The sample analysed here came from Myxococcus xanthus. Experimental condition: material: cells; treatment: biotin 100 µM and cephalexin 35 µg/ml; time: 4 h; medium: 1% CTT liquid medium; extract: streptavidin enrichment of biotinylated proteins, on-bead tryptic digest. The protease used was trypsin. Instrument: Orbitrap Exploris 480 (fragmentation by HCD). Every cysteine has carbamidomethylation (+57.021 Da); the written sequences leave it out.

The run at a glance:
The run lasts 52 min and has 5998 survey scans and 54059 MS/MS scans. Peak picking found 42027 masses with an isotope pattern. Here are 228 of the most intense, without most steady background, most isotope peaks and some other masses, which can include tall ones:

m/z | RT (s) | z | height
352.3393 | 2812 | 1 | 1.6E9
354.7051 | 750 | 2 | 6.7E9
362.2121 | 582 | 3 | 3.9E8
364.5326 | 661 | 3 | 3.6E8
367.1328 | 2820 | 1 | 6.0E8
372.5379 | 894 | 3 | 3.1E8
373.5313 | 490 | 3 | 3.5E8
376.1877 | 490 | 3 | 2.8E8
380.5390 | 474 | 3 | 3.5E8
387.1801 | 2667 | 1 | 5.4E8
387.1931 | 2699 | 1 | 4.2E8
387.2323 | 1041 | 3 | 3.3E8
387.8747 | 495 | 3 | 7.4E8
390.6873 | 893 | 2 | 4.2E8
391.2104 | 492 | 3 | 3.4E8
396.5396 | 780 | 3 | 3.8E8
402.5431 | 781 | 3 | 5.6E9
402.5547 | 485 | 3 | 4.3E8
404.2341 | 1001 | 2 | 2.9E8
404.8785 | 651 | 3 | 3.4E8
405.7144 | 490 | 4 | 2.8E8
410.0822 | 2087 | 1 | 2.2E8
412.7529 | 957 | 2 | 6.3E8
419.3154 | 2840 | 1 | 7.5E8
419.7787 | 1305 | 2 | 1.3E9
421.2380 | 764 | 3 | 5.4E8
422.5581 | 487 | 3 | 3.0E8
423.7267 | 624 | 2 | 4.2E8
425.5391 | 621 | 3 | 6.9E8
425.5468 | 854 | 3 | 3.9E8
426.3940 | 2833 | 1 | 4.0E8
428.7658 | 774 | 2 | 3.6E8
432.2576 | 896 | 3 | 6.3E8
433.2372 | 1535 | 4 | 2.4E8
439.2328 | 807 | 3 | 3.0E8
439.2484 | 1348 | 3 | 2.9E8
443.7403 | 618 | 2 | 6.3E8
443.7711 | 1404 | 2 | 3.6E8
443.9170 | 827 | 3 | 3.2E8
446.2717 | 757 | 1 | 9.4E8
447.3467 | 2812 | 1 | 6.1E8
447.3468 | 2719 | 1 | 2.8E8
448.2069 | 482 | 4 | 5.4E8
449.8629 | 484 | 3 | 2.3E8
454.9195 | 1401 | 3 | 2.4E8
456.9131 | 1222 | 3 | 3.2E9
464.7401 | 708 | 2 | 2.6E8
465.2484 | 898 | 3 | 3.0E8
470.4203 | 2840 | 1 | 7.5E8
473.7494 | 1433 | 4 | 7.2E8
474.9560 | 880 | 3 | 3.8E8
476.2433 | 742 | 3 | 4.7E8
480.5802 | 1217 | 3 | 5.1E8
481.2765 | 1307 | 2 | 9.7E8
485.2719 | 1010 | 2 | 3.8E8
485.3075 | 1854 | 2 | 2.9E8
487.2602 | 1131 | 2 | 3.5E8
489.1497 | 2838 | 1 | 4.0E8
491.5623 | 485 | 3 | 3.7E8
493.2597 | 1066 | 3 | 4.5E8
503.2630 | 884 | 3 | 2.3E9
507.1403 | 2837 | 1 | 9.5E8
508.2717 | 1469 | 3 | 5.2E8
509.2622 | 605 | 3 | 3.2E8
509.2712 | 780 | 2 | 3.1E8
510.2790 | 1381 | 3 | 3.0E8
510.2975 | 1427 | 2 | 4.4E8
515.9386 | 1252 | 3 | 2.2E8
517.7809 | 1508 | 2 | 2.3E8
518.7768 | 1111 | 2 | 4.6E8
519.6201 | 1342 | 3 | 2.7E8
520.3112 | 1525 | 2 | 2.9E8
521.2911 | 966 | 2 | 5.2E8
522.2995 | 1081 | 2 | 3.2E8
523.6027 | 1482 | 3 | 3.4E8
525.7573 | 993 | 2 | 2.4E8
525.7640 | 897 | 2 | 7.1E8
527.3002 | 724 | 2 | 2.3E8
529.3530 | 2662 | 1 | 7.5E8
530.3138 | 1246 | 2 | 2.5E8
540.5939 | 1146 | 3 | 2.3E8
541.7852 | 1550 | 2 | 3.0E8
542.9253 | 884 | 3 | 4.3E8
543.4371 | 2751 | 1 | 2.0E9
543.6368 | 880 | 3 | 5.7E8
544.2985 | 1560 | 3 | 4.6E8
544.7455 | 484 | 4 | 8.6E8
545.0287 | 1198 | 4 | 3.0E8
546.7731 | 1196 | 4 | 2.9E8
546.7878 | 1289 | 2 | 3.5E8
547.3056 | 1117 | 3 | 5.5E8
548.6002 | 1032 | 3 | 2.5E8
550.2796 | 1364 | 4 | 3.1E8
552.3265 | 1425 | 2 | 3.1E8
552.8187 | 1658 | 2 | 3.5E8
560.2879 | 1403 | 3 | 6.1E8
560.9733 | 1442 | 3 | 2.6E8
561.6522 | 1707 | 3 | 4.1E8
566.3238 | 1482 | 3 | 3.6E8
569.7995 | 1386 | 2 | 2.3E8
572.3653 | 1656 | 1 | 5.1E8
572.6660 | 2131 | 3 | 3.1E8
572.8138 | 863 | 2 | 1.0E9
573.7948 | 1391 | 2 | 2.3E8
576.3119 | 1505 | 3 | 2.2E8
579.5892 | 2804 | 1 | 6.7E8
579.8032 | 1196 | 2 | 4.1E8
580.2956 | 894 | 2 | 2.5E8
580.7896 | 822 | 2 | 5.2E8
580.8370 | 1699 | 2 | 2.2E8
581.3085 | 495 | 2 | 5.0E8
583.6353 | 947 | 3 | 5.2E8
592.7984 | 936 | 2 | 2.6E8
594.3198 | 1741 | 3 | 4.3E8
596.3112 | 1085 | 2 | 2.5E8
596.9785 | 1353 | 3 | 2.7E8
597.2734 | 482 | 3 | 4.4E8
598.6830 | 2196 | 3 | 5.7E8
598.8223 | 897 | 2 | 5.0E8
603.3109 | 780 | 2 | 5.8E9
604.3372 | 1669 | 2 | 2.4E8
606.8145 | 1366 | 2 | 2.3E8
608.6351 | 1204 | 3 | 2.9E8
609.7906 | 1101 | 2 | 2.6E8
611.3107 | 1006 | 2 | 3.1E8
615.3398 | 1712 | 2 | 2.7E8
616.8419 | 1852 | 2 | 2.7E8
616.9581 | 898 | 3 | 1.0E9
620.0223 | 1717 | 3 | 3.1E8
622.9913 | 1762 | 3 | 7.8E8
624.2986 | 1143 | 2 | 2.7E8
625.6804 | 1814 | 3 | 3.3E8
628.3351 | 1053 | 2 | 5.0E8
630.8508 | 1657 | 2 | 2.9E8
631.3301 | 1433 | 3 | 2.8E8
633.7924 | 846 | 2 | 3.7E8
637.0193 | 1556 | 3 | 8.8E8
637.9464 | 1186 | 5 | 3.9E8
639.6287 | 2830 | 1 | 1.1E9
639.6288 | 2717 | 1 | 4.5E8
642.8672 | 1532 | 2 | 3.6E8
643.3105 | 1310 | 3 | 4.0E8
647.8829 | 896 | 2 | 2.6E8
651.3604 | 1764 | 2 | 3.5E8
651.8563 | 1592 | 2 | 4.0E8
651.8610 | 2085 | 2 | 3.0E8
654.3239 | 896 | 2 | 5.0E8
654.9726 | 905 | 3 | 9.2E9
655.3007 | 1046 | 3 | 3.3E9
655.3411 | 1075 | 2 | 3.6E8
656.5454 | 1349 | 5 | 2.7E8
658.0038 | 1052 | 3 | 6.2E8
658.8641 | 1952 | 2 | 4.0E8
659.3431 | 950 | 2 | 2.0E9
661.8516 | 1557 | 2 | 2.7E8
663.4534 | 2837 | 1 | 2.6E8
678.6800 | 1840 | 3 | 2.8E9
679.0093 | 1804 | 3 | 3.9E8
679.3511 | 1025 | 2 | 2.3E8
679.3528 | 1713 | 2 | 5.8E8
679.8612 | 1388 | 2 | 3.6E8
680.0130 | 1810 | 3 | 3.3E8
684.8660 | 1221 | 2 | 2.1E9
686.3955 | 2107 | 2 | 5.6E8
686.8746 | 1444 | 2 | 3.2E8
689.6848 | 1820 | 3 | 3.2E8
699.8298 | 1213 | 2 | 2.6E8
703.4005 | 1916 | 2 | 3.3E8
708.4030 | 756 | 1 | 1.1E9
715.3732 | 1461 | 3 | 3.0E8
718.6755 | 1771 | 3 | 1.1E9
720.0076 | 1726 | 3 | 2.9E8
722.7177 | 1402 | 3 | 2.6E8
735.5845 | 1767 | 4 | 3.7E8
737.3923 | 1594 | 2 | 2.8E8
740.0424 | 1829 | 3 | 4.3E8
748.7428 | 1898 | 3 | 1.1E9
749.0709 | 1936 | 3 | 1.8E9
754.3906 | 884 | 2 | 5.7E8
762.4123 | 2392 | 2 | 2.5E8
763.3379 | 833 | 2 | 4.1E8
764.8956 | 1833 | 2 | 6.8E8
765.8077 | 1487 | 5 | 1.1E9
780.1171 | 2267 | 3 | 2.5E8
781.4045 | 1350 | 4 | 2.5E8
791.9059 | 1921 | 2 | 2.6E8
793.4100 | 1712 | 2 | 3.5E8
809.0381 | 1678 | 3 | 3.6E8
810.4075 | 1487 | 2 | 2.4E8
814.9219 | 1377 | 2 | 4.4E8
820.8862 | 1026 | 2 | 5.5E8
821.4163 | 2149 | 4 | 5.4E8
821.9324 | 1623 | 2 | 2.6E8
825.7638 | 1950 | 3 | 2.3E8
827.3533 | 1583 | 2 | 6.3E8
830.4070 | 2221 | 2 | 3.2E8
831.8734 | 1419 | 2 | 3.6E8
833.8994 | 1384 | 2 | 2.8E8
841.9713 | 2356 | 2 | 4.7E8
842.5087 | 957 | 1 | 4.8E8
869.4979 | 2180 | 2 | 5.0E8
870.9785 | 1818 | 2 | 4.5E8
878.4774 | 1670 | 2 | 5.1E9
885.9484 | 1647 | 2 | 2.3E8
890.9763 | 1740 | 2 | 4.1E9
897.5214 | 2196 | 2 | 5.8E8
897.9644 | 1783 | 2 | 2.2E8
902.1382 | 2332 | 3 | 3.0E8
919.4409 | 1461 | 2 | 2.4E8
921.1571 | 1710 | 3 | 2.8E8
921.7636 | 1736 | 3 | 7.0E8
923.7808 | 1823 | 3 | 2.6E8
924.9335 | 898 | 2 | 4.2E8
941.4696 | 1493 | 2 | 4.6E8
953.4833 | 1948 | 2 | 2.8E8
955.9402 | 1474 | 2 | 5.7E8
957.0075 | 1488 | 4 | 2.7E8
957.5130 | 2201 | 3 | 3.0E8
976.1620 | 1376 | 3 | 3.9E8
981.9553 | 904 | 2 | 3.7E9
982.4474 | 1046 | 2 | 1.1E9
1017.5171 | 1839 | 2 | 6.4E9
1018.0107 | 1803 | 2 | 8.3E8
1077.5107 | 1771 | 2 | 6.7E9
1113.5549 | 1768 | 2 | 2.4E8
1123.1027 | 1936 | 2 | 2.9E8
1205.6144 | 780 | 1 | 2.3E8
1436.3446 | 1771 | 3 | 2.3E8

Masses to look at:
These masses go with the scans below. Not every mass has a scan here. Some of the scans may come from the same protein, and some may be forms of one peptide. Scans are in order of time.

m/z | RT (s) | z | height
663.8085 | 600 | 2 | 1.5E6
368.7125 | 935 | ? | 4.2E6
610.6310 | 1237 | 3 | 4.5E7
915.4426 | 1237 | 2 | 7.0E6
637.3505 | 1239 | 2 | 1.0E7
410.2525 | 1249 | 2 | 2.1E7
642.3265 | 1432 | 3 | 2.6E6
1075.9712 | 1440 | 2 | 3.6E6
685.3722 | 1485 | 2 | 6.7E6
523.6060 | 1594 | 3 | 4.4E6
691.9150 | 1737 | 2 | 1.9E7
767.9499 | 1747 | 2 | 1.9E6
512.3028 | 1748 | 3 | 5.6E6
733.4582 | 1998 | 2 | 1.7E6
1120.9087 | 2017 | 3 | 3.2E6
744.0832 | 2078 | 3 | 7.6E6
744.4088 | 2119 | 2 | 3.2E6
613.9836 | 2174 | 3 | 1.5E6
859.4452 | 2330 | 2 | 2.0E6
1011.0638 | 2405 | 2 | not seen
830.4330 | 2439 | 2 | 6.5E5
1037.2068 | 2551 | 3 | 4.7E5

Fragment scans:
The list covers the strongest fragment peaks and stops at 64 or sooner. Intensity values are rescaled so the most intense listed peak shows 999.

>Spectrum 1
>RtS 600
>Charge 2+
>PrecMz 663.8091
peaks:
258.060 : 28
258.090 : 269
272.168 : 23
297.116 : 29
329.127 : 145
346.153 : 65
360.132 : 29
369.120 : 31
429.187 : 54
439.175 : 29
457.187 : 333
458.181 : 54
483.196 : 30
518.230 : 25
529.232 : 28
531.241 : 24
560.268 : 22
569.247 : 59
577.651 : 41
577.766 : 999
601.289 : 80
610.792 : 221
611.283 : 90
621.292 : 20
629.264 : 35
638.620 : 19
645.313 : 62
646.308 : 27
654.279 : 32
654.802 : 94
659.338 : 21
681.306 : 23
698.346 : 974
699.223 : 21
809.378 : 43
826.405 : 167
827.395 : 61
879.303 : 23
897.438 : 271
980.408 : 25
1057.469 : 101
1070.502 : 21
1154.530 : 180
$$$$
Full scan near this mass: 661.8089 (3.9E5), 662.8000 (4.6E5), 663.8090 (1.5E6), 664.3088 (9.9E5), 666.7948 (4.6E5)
Proposed sequence: ATPCAQPPEEAR
Certainty: 0.99
Identified fragments:
577.766	y10^2+
698.346	y6
457.187	PCAQ internal
897.438	y8
258.090	PC internal
1154.530	y10
826.405	y7
329.127	PCA internal
1057.469	y9
654.802	prec-H2O^2+
601.289	y5
569.247	y10-NH3^2+
809.378	y7-NH3
629.264	b6
483.196	b5-H2O
360.132	CAQ internal
529.232	y9^2+

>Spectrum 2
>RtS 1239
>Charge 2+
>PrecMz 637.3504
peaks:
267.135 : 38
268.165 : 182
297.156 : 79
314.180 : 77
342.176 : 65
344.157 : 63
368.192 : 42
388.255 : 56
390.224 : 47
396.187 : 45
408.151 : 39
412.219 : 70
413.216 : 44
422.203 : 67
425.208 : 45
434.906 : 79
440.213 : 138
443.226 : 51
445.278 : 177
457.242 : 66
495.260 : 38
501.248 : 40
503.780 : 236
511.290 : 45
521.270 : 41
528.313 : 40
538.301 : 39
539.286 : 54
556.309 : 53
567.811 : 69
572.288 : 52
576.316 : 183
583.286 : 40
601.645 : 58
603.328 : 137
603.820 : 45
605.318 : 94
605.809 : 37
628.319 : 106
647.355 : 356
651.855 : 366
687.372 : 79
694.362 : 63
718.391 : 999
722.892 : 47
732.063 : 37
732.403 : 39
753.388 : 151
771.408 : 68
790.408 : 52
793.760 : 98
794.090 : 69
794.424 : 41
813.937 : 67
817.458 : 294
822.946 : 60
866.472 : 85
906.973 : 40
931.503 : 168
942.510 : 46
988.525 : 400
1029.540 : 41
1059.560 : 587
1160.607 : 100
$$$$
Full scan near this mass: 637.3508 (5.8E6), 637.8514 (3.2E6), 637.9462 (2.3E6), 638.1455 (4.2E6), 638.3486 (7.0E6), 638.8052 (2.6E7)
Proposed sequence: LTAGNVAAMGGLAK
Certainty: 0.99
Identified fragments:
718.391	y8
1059.560	y12
988.525	y11
647.355	y7
817.458	y9
576.316	y6
268.165	b3-H2O
445.278	y5
931.503	y10
440.213	b5-NH3
1160.607	y13
457.242	b5
342.176	AGNV internal
344.157	TAGN internal
388.255	y4
539.286	b6-NH3
556.309	b6
528.313	a6
538.301	b6-H2O

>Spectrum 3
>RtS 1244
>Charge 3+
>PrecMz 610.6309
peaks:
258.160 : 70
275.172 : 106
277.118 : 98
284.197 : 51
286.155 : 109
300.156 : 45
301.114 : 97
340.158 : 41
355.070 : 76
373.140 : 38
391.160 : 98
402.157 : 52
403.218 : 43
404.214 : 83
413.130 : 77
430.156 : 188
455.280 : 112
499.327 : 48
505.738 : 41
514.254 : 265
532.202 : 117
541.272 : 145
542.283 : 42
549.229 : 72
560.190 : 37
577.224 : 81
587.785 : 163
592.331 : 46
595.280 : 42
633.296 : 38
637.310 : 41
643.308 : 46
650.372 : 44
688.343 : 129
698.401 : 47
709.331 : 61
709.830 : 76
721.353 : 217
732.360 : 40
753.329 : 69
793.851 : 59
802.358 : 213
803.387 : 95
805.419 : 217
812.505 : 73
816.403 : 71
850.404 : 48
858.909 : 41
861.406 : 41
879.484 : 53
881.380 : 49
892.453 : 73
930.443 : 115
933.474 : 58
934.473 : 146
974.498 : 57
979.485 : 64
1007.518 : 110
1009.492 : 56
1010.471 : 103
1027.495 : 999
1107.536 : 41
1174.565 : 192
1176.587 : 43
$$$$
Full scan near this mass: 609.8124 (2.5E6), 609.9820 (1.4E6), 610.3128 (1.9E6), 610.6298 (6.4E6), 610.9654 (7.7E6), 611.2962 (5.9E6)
Proposed sequence: LIGENEFPNQFHEGAK
Certainty: 0.99
Identified fragments:
1027.495	y9
514.254	y9^2+
802.358	y14^2+
1174.565	y10
430.156	GENE internal
587.785	y10^2+
541.272	y5
688.343	y6
930.443	y8
275.172	y3
1010.471	y9-NH3
277.118	EF internal
391.160	NEF internal
301.114	GEN internal
803.387	b7
404.214	y4
709.830	y12^2+ iso1
816.403	y7
753.329	PNQFHE internal
709.331	y12^2+
793.851	y14-NH3^2+
1009.492	y9-H2O
284.197	b3
643.308	y11-H2O^2+
300.156	IGE internal
505.738	y9-NH3^2+
858.909	y15^2+

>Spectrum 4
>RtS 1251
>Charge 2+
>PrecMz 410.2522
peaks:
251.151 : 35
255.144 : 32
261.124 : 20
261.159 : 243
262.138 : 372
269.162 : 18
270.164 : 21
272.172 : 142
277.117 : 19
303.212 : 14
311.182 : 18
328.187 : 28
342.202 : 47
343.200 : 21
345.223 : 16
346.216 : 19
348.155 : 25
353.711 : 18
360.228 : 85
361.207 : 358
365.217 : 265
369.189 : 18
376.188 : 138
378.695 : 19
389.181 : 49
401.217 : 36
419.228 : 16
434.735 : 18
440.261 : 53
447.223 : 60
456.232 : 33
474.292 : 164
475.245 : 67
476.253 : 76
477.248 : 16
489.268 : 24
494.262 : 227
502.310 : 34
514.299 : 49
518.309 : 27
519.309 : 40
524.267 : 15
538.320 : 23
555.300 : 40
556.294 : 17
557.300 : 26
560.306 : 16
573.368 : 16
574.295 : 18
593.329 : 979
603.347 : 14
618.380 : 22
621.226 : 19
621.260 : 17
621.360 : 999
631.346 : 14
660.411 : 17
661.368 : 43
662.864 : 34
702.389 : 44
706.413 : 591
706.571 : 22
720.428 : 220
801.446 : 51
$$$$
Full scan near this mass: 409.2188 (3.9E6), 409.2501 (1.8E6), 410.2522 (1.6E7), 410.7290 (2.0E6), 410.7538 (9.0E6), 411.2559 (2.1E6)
Proposed sequence: VVFLVDK
Certainty: 0.98
Identified fragments:
621.360	y5
262.138	y2
361.207	y3
720.428	y6
474.292	y4
360.228	VFL internal
328.187	LVD internal
343.200	y3-H2O
346.216	b3
311.182	y5^2+
603.347	y5-H2O

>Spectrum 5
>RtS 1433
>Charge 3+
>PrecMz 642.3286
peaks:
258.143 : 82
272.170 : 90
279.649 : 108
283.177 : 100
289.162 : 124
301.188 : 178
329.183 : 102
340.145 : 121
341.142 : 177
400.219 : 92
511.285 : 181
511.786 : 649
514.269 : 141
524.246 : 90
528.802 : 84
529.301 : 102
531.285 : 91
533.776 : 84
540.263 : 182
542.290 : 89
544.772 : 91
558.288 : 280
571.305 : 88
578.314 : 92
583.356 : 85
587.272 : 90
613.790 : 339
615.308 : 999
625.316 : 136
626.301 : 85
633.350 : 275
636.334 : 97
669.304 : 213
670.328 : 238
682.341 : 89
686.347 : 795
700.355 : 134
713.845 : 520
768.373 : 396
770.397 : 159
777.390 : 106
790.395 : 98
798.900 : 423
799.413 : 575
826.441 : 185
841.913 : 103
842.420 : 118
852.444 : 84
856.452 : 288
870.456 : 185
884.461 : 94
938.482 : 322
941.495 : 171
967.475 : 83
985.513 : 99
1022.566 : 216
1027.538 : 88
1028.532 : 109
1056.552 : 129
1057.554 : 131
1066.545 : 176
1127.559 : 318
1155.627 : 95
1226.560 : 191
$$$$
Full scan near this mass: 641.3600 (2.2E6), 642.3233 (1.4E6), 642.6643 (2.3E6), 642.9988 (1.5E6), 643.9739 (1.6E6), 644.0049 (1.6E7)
Proposed sequence: GTGLGLSICQGIVENHGGR
Certainty: 0.99
Identified fragments:
713.845	y13^2+
798.900	y15^2+
768.373	y7
613.790	y11^2+
938.482	y9
670.328	y12^2+
669.304	y6
1226.560	y11
540.263	y5
301.188	a4
1066.545	y10
770.397	y14^2+
289.162	y3
329.183	b4
790.395	y15-NH3^2+
636.334	prec-H2O^3+
533.776	y10^2+
258.143	GLS internal

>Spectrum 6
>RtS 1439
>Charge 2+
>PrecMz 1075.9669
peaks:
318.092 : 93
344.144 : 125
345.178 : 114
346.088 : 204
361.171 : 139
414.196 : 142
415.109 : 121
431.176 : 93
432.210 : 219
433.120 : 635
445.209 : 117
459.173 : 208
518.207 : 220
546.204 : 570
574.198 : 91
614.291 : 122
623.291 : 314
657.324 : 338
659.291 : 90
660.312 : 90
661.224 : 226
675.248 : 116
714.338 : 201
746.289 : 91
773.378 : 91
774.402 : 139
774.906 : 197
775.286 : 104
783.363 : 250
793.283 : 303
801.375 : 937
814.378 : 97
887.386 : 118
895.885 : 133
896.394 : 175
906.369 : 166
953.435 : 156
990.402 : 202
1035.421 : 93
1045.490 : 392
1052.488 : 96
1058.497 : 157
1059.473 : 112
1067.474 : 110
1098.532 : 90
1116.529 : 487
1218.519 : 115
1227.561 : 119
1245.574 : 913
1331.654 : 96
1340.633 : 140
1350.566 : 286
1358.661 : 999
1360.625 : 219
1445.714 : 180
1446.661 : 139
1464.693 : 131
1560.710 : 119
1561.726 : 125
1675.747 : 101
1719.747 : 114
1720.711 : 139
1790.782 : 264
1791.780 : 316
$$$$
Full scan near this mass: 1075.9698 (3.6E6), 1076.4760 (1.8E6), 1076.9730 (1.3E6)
Proposed sequence: KTDSPGAGSPFAEISDDDIDN
Certainty: 0.99
Identified fragments:
1358.661	b14
801.375	b9
1245.574	b13
433.120	SDDD internal
1116.529	b12
1045.490	b11
657.324	b7
1791.780	b18 iso1
623.291	b13^2+
793.283	y7
1350.566	y12
1790.782	b18
783.363	b9-H2O
432.210	b4
459.173	y4-NH3
346.088	DDD internal
714.338	b8
1445.714	b15
896.394	b18^2+ iso1
906.369	y8
414.196	b4-H2O
1340.633	b14-H2O
361.171	y3
895.885	b18^2+
344.144	y3-NH3
1561.726	b16 iso1
614.291	b13-H2O^2+
1227.561	b13-H2O
1560.710	b16
887.386	b18-NH3^2+
445.209	PFAE internal
1719.747	y17
345.178	b3
1067.474	prec-NH3^2+
775.286	y7-H2O
1675.747	b17
431.176	ISDD internal
1035.421	y9
318.092	SDD internal
574.198	y5-NH3
773.378	a9
1098.532	b12-H2O

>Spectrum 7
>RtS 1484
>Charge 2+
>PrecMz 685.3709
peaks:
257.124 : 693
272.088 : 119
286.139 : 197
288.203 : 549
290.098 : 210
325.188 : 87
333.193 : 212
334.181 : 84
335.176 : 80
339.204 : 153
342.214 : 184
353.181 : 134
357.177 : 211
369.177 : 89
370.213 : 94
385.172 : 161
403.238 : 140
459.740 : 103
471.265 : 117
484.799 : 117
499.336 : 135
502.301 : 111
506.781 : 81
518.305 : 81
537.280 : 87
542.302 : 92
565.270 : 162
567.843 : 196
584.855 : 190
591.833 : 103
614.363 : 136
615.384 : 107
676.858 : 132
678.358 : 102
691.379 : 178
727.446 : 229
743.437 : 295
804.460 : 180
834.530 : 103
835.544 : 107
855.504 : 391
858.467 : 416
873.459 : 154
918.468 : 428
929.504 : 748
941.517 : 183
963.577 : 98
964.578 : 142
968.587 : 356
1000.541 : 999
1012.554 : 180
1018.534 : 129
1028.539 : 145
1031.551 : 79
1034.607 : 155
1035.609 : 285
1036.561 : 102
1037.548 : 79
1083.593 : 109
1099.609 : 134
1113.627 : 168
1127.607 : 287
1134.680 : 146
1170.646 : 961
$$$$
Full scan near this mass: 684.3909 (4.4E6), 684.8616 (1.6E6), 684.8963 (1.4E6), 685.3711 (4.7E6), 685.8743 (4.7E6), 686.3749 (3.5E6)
Proposed sequence: AQGLAADQLVDLR
Certainty: 0.90
Identified fragments:
1000.541	y9
1170.646	y11
929.504	y8
257.124	b3
288.203	y2
858.467	y7
743.437	y6
1113.627	y10
353.181	b4-NH3
676.858	prec-NH3^2+
502.301	y4
615.384	y5
Probably mixed in: ADVAAHITGTVWK, 2+, precursor 684.87. Ions: b3 286.139, y2 333.193, b4 357.177, b6 565.270, b7 678.358, y6 691.379, y7 804.460, y8 941.517, y9 1012.554, y10 1083.593

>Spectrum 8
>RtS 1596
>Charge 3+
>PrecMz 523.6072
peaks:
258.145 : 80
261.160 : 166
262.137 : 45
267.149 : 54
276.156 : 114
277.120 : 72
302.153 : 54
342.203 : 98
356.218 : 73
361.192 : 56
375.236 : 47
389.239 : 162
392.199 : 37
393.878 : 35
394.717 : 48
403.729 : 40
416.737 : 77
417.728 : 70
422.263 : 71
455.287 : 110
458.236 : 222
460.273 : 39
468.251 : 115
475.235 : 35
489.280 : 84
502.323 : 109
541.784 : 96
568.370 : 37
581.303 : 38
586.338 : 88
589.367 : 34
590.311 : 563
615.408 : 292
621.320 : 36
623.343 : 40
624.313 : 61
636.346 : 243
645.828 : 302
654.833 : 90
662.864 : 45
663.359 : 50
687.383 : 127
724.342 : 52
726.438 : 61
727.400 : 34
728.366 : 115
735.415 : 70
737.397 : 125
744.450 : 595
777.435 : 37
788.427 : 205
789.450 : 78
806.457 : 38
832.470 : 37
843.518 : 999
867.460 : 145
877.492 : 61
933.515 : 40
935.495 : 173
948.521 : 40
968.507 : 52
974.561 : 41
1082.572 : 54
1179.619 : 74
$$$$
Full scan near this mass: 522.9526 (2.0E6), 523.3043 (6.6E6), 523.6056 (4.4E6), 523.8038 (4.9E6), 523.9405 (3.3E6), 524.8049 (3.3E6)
Proposed sequence: IFEPFFTTKPEGR
Certainty: 0.99
Identified fragments:
590.311	y10^2+
645.828	y11-H2O^2+
458.236	y4
788.427	y7
935.495	y8
261.160	b2
687.383	y6
728.366	y12^2+
468.251	y8^2+
541.784	y9^2+
654.833	y11^2+
1179.619	y10
1082.572	y9
394.717	y7^2+
581.303	y10-H2O^2+
392.199	PFF internal
393.878	y10^3+
Probably mixed in: AMVELLIEK, 2+, precursor 523.30. Ions: y2 276.156, b3 302.153, y3 389.239, y4 502.323, y5 615.408, y6 744.450, y7 843.518, y8 974.561

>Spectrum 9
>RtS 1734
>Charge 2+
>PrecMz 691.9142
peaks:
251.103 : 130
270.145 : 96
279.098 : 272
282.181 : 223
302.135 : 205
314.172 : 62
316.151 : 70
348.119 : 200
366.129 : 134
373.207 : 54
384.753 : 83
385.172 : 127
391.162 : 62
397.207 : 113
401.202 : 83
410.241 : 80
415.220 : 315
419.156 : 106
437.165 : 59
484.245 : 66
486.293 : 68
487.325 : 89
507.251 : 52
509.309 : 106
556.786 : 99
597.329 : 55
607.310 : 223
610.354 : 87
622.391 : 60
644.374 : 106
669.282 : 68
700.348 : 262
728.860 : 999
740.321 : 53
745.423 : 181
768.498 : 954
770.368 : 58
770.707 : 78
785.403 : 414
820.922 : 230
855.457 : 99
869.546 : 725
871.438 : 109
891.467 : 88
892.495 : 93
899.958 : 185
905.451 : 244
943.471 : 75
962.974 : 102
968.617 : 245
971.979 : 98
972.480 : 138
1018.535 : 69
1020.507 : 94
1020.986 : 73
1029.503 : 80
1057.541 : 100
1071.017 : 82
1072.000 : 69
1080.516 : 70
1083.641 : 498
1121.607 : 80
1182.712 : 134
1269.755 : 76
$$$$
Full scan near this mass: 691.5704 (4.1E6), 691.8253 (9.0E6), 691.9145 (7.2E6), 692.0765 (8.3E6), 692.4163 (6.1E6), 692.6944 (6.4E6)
Proposed sequence: LSVDVTPAIQVLK
Certainty: 0.99
Identified fragments:
768.498	y7
869.546	y8
1083.641	y10
415.220	b4
968.617	y9
282.181	b3-H2O
302.135	SVD internal
1182.712	y11
397.207	b4-H2O
509.309	PAIQV internal
270.145	TPA internal
487.325	y4
384.753	y7^2+
401.202	SVDV internal
410.241	PAIQ internal
1269.755	y12
316.151	DVT internal
314.172	VDV internal
622.391	PAIQVL internal
597.329	b6-H2O
Probably mixed in: GKVVDGDAIMAICTGELVAR, 3+, precursor 692.36. Ions: y6 644.374, y7 745.423, b9 855.457, y8 905.451, y9 1018.535, b11 1057.541

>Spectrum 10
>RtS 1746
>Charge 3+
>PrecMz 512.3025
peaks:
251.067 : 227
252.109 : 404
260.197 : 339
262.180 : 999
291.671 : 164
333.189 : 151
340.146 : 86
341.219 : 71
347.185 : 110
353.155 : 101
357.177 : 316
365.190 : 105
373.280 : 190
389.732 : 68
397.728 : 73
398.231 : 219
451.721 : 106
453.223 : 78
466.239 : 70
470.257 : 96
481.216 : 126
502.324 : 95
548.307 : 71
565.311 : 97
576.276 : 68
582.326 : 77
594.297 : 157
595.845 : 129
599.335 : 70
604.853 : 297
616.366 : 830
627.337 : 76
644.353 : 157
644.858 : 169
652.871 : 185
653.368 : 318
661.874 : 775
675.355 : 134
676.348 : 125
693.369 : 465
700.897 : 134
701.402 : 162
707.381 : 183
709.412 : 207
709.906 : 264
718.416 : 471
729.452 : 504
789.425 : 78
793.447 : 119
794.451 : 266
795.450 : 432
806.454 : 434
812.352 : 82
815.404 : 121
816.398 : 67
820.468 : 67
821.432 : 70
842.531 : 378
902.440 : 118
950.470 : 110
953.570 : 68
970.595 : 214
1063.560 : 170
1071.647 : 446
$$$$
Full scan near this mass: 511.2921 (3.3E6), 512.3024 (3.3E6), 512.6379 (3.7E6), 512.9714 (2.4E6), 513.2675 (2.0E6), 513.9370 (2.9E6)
Proposed sequence: VINHTQLINELLK
Certainty: 0.99
Identified fragments:
616.366	y5
661.874	y11^2+
729.452	y6
718.416	y12^2+
693.369	b6
1071.647	y9
806.454	b7
252.109	NH internal
842.531	y7
260.197	y2
653.368	y11-NH3^2+
357.177	INE internal
604.853	y10^2+
709.906	y12-NH3^2+
970.595	y8
709.412	y12-H2O^2+
373.280	y3
652.871	y11-H2O^2+
675.355	b6-H2O
595.845	y10-H2O^2+
481.216	NHTQ internal
676.348	b6-NH3
347.185	b6^2+
365.190	INH internal
353.155	NHT internal
565.311	b5
502.324	y4
789.425	b7-NH3
341.219	LIN internal
466.239	INHT internal
599.335	y5-NH3
953.570	y8-NH3

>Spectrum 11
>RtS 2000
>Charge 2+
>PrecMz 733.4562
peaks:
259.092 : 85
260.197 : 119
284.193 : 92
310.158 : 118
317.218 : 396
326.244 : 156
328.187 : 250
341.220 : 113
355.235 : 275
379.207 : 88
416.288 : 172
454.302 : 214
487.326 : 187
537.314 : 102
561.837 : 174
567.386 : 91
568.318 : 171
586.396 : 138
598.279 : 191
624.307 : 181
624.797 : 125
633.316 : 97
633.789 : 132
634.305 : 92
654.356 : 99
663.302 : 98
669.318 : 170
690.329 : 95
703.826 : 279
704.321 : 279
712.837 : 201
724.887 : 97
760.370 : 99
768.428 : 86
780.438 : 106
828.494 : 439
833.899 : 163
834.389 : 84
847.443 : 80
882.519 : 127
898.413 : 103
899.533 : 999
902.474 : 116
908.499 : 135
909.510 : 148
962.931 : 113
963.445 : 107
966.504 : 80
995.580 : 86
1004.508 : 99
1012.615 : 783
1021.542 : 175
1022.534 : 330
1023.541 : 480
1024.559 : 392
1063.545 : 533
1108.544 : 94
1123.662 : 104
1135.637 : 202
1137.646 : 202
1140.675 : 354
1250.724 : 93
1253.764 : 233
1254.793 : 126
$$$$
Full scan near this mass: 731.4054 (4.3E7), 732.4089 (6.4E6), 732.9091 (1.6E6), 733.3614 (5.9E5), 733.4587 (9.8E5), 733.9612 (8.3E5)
Proposed sequence: VLLQLANQVAVAVK
Certainty: 0.99
Identified fragments:
899.533	y9
1012.615	y10
828.494	y8
317.218	y3
1140.675	y11
355.235	LLQ internal
1253.764	y12
454.302	b4
487.326	y5
416.288	y4
326.244	b3
586.396	y6
341.220	VAVA internal
1123.662	y11-NH3
567.386	b5
995.580	y10-NH3

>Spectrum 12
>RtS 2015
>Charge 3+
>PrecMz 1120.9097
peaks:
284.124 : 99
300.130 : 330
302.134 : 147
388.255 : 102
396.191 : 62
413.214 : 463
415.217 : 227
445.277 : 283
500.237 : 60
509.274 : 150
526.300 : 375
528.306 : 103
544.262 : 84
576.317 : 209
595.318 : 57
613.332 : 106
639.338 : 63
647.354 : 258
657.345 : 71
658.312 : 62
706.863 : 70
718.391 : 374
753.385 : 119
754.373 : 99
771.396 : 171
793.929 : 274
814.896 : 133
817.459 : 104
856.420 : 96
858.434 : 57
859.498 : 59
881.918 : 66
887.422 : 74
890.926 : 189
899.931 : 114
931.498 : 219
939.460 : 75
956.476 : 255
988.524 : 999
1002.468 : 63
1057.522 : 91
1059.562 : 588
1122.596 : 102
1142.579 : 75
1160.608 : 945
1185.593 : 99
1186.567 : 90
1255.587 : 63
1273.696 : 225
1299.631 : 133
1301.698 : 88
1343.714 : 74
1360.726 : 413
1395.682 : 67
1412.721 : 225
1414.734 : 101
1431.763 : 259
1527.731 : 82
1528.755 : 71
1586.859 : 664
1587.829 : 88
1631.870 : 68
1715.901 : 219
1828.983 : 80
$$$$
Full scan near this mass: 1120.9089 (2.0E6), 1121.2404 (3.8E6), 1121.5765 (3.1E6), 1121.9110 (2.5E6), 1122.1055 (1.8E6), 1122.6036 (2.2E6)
Against scan 2, this peptide measures about 2087.02 Da heavier. Shared peaks include that scan's y6, y7, y8, y9, y10, y11, y12 and y13.
Proposed sequence: NGQLISSAGQTQNIDTTSLASLTAGNVAAMGGLAK
Certainty: 0.99
Identified fragments:
988.524	y11
1160.608	y13
1059.562	y12
413.214	b4
1360.726	y15
526.300	b5
718.391	y8
300.130	b3
445.277	y5
1431.763	y16
647.354	y7
956.476	b10
1412.721	b14
1273.696	y14
1715.901	y19-NH3
931.498	y10
576.317	y6
771.396	b8
509.274	b5-NH3
1299.631	b13
753.385	b8-H2O
613.332	b6
817.459	y9
388.255	y4
1414.734	y16-NH3
1185.593	b12
754.373	b8-NH3
1057.522	b11
1527.731	b15
939.460	b10-NH3
1631.870	y18
1395.682	b14-NH3
396.191	b4-NH3
595.318	b6-H2O

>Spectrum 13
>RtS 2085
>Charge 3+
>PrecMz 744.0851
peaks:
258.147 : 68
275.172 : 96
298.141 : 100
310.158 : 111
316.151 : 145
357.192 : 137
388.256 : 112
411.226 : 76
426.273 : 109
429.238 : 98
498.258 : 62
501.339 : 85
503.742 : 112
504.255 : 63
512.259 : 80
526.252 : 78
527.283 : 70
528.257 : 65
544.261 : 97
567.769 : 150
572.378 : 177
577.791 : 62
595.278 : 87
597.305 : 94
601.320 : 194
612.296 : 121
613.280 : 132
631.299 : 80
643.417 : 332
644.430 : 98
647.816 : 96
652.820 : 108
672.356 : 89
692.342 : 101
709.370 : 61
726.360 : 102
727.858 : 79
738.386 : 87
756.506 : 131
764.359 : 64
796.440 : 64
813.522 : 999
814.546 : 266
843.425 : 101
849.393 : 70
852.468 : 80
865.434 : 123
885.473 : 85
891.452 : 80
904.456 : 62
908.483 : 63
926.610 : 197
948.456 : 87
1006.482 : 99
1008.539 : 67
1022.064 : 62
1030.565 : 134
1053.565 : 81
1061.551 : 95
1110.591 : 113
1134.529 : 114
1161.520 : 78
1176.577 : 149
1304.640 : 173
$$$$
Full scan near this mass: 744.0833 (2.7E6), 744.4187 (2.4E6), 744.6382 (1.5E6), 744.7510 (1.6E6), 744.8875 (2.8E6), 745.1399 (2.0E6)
Proposed sequence: AVWVNHTGPVDQLGIAALLQK
Certainty: 0.99
Identified fragments:
813.522	y8
643.417	y6
926.610	y9
572.378	y5
1304.640	b12
1176.577	b11
357.192	b3
1030.565	y19^2+
756.506	y7
865.434	b8
388.256	y3
426.273	ALLQ internal
652.820	b12^2+
275.172	y2
1061.551	b10
501.339	y4
258.147	y2-NH3
1022.064	y19-NH3^2+
709.370	b13^2+

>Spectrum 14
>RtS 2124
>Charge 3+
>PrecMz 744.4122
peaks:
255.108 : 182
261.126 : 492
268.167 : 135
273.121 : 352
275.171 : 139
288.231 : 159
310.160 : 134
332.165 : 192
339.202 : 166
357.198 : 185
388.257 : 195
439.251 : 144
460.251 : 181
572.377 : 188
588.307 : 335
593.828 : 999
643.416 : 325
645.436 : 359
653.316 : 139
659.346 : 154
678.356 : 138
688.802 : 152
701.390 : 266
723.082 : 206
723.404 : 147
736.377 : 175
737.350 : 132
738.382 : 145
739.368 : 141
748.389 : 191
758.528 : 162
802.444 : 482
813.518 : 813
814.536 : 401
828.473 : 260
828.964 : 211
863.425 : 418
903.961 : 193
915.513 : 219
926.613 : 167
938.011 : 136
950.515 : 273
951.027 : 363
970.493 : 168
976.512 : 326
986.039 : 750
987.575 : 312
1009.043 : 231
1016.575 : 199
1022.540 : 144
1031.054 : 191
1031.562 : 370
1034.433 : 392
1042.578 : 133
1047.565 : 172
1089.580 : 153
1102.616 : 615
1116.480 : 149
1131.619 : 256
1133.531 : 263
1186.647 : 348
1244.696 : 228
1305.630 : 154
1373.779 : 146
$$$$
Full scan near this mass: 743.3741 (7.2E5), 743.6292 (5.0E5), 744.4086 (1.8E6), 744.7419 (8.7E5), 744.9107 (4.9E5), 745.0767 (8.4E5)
Compared with scan 13, the neutral mass is about 0.98 Da heavier. Shared peaks include scan 13's b3, y2, y3, y5, y6, y8 and y9. Moved by the same mass, divided by the ion's charge: scan 13's b12 to 1305.630, b12^2+ to 653.316, y19^2+ to 1031.054.
Proposed sequence: AVWVN[Deamidated]HTGPVDQLGIAALLQK
Certainty: 0.70
Lower-ranked matches: AVWVNHTGPVDQ[Deamidated]LGIAALLQK - 0.10
Identified fragments under the best match:
813.518	y8
1031.562	y19^2+ iso1
643.416	y6
388.257	y3
1031.054	y19^2+
572.377	y5
357.198	b3
926.613	y9
1305.630	b12
738.382	b14^2+
1022.540	y19-NH3^2+
275.171	y2
653.316	b12^2+
938.011	y18^2+

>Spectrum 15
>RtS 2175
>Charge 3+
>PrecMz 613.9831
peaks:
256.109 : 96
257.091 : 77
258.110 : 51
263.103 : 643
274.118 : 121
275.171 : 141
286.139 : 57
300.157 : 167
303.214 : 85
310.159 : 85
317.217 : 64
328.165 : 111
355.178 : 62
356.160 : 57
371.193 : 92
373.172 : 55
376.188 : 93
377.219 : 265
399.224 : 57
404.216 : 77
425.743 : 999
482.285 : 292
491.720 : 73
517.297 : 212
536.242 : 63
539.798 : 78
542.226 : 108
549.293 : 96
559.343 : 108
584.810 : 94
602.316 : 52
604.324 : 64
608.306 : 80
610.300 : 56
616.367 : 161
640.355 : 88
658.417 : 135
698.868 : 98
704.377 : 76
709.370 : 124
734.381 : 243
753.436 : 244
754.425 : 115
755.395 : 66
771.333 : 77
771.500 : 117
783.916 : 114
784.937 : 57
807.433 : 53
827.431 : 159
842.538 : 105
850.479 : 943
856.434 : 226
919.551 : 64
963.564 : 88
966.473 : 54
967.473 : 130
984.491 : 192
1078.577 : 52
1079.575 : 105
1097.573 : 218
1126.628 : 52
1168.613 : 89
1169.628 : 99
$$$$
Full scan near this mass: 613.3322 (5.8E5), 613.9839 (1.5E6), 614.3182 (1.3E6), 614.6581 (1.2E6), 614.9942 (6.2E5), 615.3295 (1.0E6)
Proposed sequence: WSVADLALQTDHWLGK
Certainty: 0.99
Identified fragments:
734.381	y13^2+
856.434	y7
1097.573	y9
984.491	y8
300.157	ADL internal
827.431	y15^2+
967.473	b9-NH3
274.118	b2
783.916	y14^2+
1079.575	y9-H2O
698.868	y12^2+
549.293	y9^2+
256.109	b2-H2O
584.810	y10^2+
371.193	ADLA internal
1168.613	y10
640.355	y5
608.306	prec-NH3^3+
755.395	y6
317.217	y3
355.178	b3-H2O
286.139	VAD internal
399.224	VADL internal
373.172	SVAD internal
966.473	y8-H2O

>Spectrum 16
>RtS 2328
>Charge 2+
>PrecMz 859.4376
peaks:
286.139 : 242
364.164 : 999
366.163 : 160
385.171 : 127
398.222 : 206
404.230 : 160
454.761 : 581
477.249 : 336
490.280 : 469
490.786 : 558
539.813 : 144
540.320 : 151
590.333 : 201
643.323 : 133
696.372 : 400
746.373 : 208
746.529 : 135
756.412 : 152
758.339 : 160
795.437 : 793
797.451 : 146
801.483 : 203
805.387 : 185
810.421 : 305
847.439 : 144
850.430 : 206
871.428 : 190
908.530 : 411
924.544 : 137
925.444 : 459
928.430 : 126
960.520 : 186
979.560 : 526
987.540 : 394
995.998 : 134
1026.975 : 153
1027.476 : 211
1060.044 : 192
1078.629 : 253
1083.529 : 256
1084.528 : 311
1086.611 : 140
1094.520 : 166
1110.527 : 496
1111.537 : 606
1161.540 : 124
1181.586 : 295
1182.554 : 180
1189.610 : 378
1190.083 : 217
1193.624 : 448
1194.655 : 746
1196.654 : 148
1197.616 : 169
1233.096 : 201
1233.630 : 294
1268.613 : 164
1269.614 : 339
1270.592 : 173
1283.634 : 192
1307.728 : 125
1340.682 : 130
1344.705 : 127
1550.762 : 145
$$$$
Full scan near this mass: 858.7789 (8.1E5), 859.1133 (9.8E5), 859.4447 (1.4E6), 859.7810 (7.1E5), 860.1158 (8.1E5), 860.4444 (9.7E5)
Proposed sequence: not identified
Part of the spectrum fits: DRPDLVVLAVDLSAGQNGYLICGK, 3+, precursor 858.45. Ions: y3 364.164, y4 477.249, y5 590.333, b6 696.372, b7 795.437, y7 810.421, b9 979.560, b10 1078.629

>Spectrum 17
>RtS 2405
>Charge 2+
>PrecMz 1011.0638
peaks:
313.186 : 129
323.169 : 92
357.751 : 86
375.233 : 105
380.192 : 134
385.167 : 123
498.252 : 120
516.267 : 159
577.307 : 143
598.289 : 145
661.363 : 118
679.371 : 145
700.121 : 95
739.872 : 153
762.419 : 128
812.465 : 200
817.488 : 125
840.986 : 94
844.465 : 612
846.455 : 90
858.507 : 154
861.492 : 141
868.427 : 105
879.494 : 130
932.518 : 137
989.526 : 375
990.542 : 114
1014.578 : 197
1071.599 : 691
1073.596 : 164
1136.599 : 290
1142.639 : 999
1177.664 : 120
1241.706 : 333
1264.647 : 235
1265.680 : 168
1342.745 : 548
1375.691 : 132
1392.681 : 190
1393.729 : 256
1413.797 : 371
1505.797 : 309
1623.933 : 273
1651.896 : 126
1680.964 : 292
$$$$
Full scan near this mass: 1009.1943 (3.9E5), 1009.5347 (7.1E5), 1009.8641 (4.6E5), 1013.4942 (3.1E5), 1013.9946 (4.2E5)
Proposed sequence: GPSVGPIATVAGGLPAVISAMR
Certainty: 0.90
Identified fragments:
1142.639	y12
1071.599	y11
844.465	y8
1342.745	y14
989.526	b12-H2O
1413.797	y15
1241.706	y13
1680.964	y18
1623.933	y17
812.465	y17^2+
1014.578	y10
679.371	b8
577.307	y5
861.492	b10-H2O
932.518	b11-H2O
380.192	b5-H2O
879.494	b10
762.419	b9-H2O
1177.664	b14
661.363	b8-H2O
840.986	y18^2+
323.169	b4-H2O

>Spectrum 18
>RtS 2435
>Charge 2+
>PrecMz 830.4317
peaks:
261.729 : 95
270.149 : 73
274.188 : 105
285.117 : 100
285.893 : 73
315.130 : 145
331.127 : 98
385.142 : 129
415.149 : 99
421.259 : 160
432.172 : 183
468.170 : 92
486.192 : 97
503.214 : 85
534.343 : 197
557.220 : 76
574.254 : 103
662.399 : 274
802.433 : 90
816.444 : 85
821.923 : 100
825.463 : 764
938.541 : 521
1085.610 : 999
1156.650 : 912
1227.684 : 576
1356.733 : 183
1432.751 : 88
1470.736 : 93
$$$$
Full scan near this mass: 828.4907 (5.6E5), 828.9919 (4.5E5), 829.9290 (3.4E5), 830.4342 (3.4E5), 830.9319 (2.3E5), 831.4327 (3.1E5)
Proposed sequence: TSNEAAFLYQLFVR picked at isotope +1
Certainty: 0.99
Identified fragments:
1085.610	y8
1156.650	y9
825.463	y6
1227.684	y10
938.541	y7
662.399	y5
534.343	y4
1356.733	y11
432.172	b4
421.259	y3
315.130	NEA internal
274.188	y2
574.254	b6
285.117	b3-H2O
415.149	b4-NH3
331.127	SNE internal
486.192	b5-NH3
503.214	b5
557.220	b6-NH3

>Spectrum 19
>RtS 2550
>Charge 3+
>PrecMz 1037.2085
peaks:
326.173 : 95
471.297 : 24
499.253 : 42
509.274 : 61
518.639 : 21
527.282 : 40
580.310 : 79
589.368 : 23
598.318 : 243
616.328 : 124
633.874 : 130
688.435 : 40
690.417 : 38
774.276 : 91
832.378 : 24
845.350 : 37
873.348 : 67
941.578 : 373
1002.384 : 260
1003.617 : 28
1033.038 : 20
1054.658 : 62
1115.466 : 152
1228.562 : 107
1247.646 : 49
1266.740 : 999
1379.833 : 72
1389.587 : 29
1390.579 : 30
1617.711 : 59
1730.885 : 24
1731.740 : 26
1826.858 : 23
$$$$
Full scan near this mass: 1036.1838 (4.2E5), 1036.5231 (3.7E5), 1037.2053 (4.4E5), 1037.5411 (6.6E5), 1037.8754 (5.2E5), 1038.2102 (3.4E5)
Proposed sequence: TLSGASVPADGASCDVELLPDLPGVVLTLSR
Certainty: 0.90
Identified fragments:
1266.740	y12
941.578	y9
598.318	b7-H2O
633.874	y12^2+
616.328	b7
326.173	LPD internal
1379.833	y13
1054.658	y10
1617.711	b17
1247.646	y24^2+
499.253	b6-H2O
688.435	y6
690.417	y13^2+
1390.579	b15 iso1
1389.587	b15
471.297	y9^2+
589.368	y5

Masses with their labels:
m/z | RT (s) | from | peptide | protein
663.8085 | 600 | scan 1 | ATPCAQPPEEAR | Oxidoreductase alpha (Molybdopterin) subunit (Q1D4A9)
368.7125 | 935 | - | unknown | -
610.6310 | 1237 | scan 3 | LIGENEFPNQFHEGAK | mglB
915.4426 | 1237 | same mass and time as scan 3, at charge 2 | LIGENEFPNQFHEGAK | mglB
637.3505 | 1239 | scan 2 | LTAGNVAAMGGLAK | mglB
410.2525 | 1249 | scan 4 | VVFLVDK | mglB
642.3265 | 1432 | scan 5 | GTGLGLSICQGIVENHGGR | histidine kinase (Q84FC1)
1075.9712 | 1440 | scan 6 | KTDSPGAGSPFAEISDDDIDN | mglB
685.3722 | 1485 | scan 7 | AQGLAADQLVDLR | Oxidoreductase alpha (Molybdopterin) subunit (Q1D4A9)
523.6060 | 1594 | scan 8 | IFEPFFTTKPEGR | histidine kinase (Q84FC1)
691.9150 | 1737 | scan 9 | LSVDVTPAIQVLK | etfB
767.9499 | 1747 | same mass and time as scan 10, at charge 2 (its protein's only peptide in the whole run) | VINHTQLINELLK | (Fe-S)-binding protein (A0AAE6KQ93) (rests on one peptide)
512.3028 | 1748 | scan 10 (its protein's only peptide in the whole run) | VINHTQLINELLK | (Fe-S)-binding protein (A0AAE6KQ93) (rests on one peptide)
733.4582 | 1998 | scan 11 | VLLQLANQVAVAVK | histidine kinase (Q84FC1)
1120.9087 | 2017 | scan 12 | NGQLISSAGQTQNIDTTSLASLTAGNVAAMGGLAK | mglB
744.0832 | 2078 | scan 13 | AVWVNHTGPVDQLGIAALLQK | etfB
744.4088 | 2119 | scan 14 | AVWVN[Deamidated]HTGPVDQLGIAALLQK (uncertain) | etfB, if the peptide is right
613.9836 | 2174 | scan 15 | WSVADLALQTDHWLGK | Oxidoreductase alpha (Molybdopterin) subunit (Q1D4A9)
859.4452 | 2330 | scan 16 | unknown | -
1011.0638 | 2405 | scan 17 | GPSVGPIATVAGGLPAVISAMR | Oxidoreductase alpha (Molybdopterin) subunit (Q1D4A9)
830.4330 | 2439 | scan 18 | TSNEAAFLYQLFVR picked at isotope +1 | Oxidoreductase alpha (Molybdopterin) subunit (Q1D4A9)
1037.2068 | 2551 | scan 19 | TLSGASVPADGASCDVELLPDLPGVVLTLSR | histidine kinase (Q84FC1)

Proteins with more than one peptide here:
- Scans 1, 7, 15, 17 and 18: 5 peptides of Oxidoreductase alpha (Molybdopterin) subunit (MXAN_4341, Q1D4A9). These scans cover residues 22-55, 122-137, 187-200 and 708-720 of its 792 residues.
- Scans 2, 3, 4, 6 and 12: 5 peptides of Gliding motility protein MglB (mglB, Q1DB03). These scans cover residues 30-87 and 135-155 of its 159 residues.
- Scans 5, 8, 11 and 19: 4 peptides of histidine kinase (Q84FC1). These scans cover residues 63-93, 263-276 and 585-616 of its 638 residues.
- Scans 9 and 13: 2 peptides of Electron transfer flavoprotein subunit beta (etfB, Q6ZZC3). These scans cover residues 82-102 and 223-235 of its 265 residues. Scan 14 may belong here too.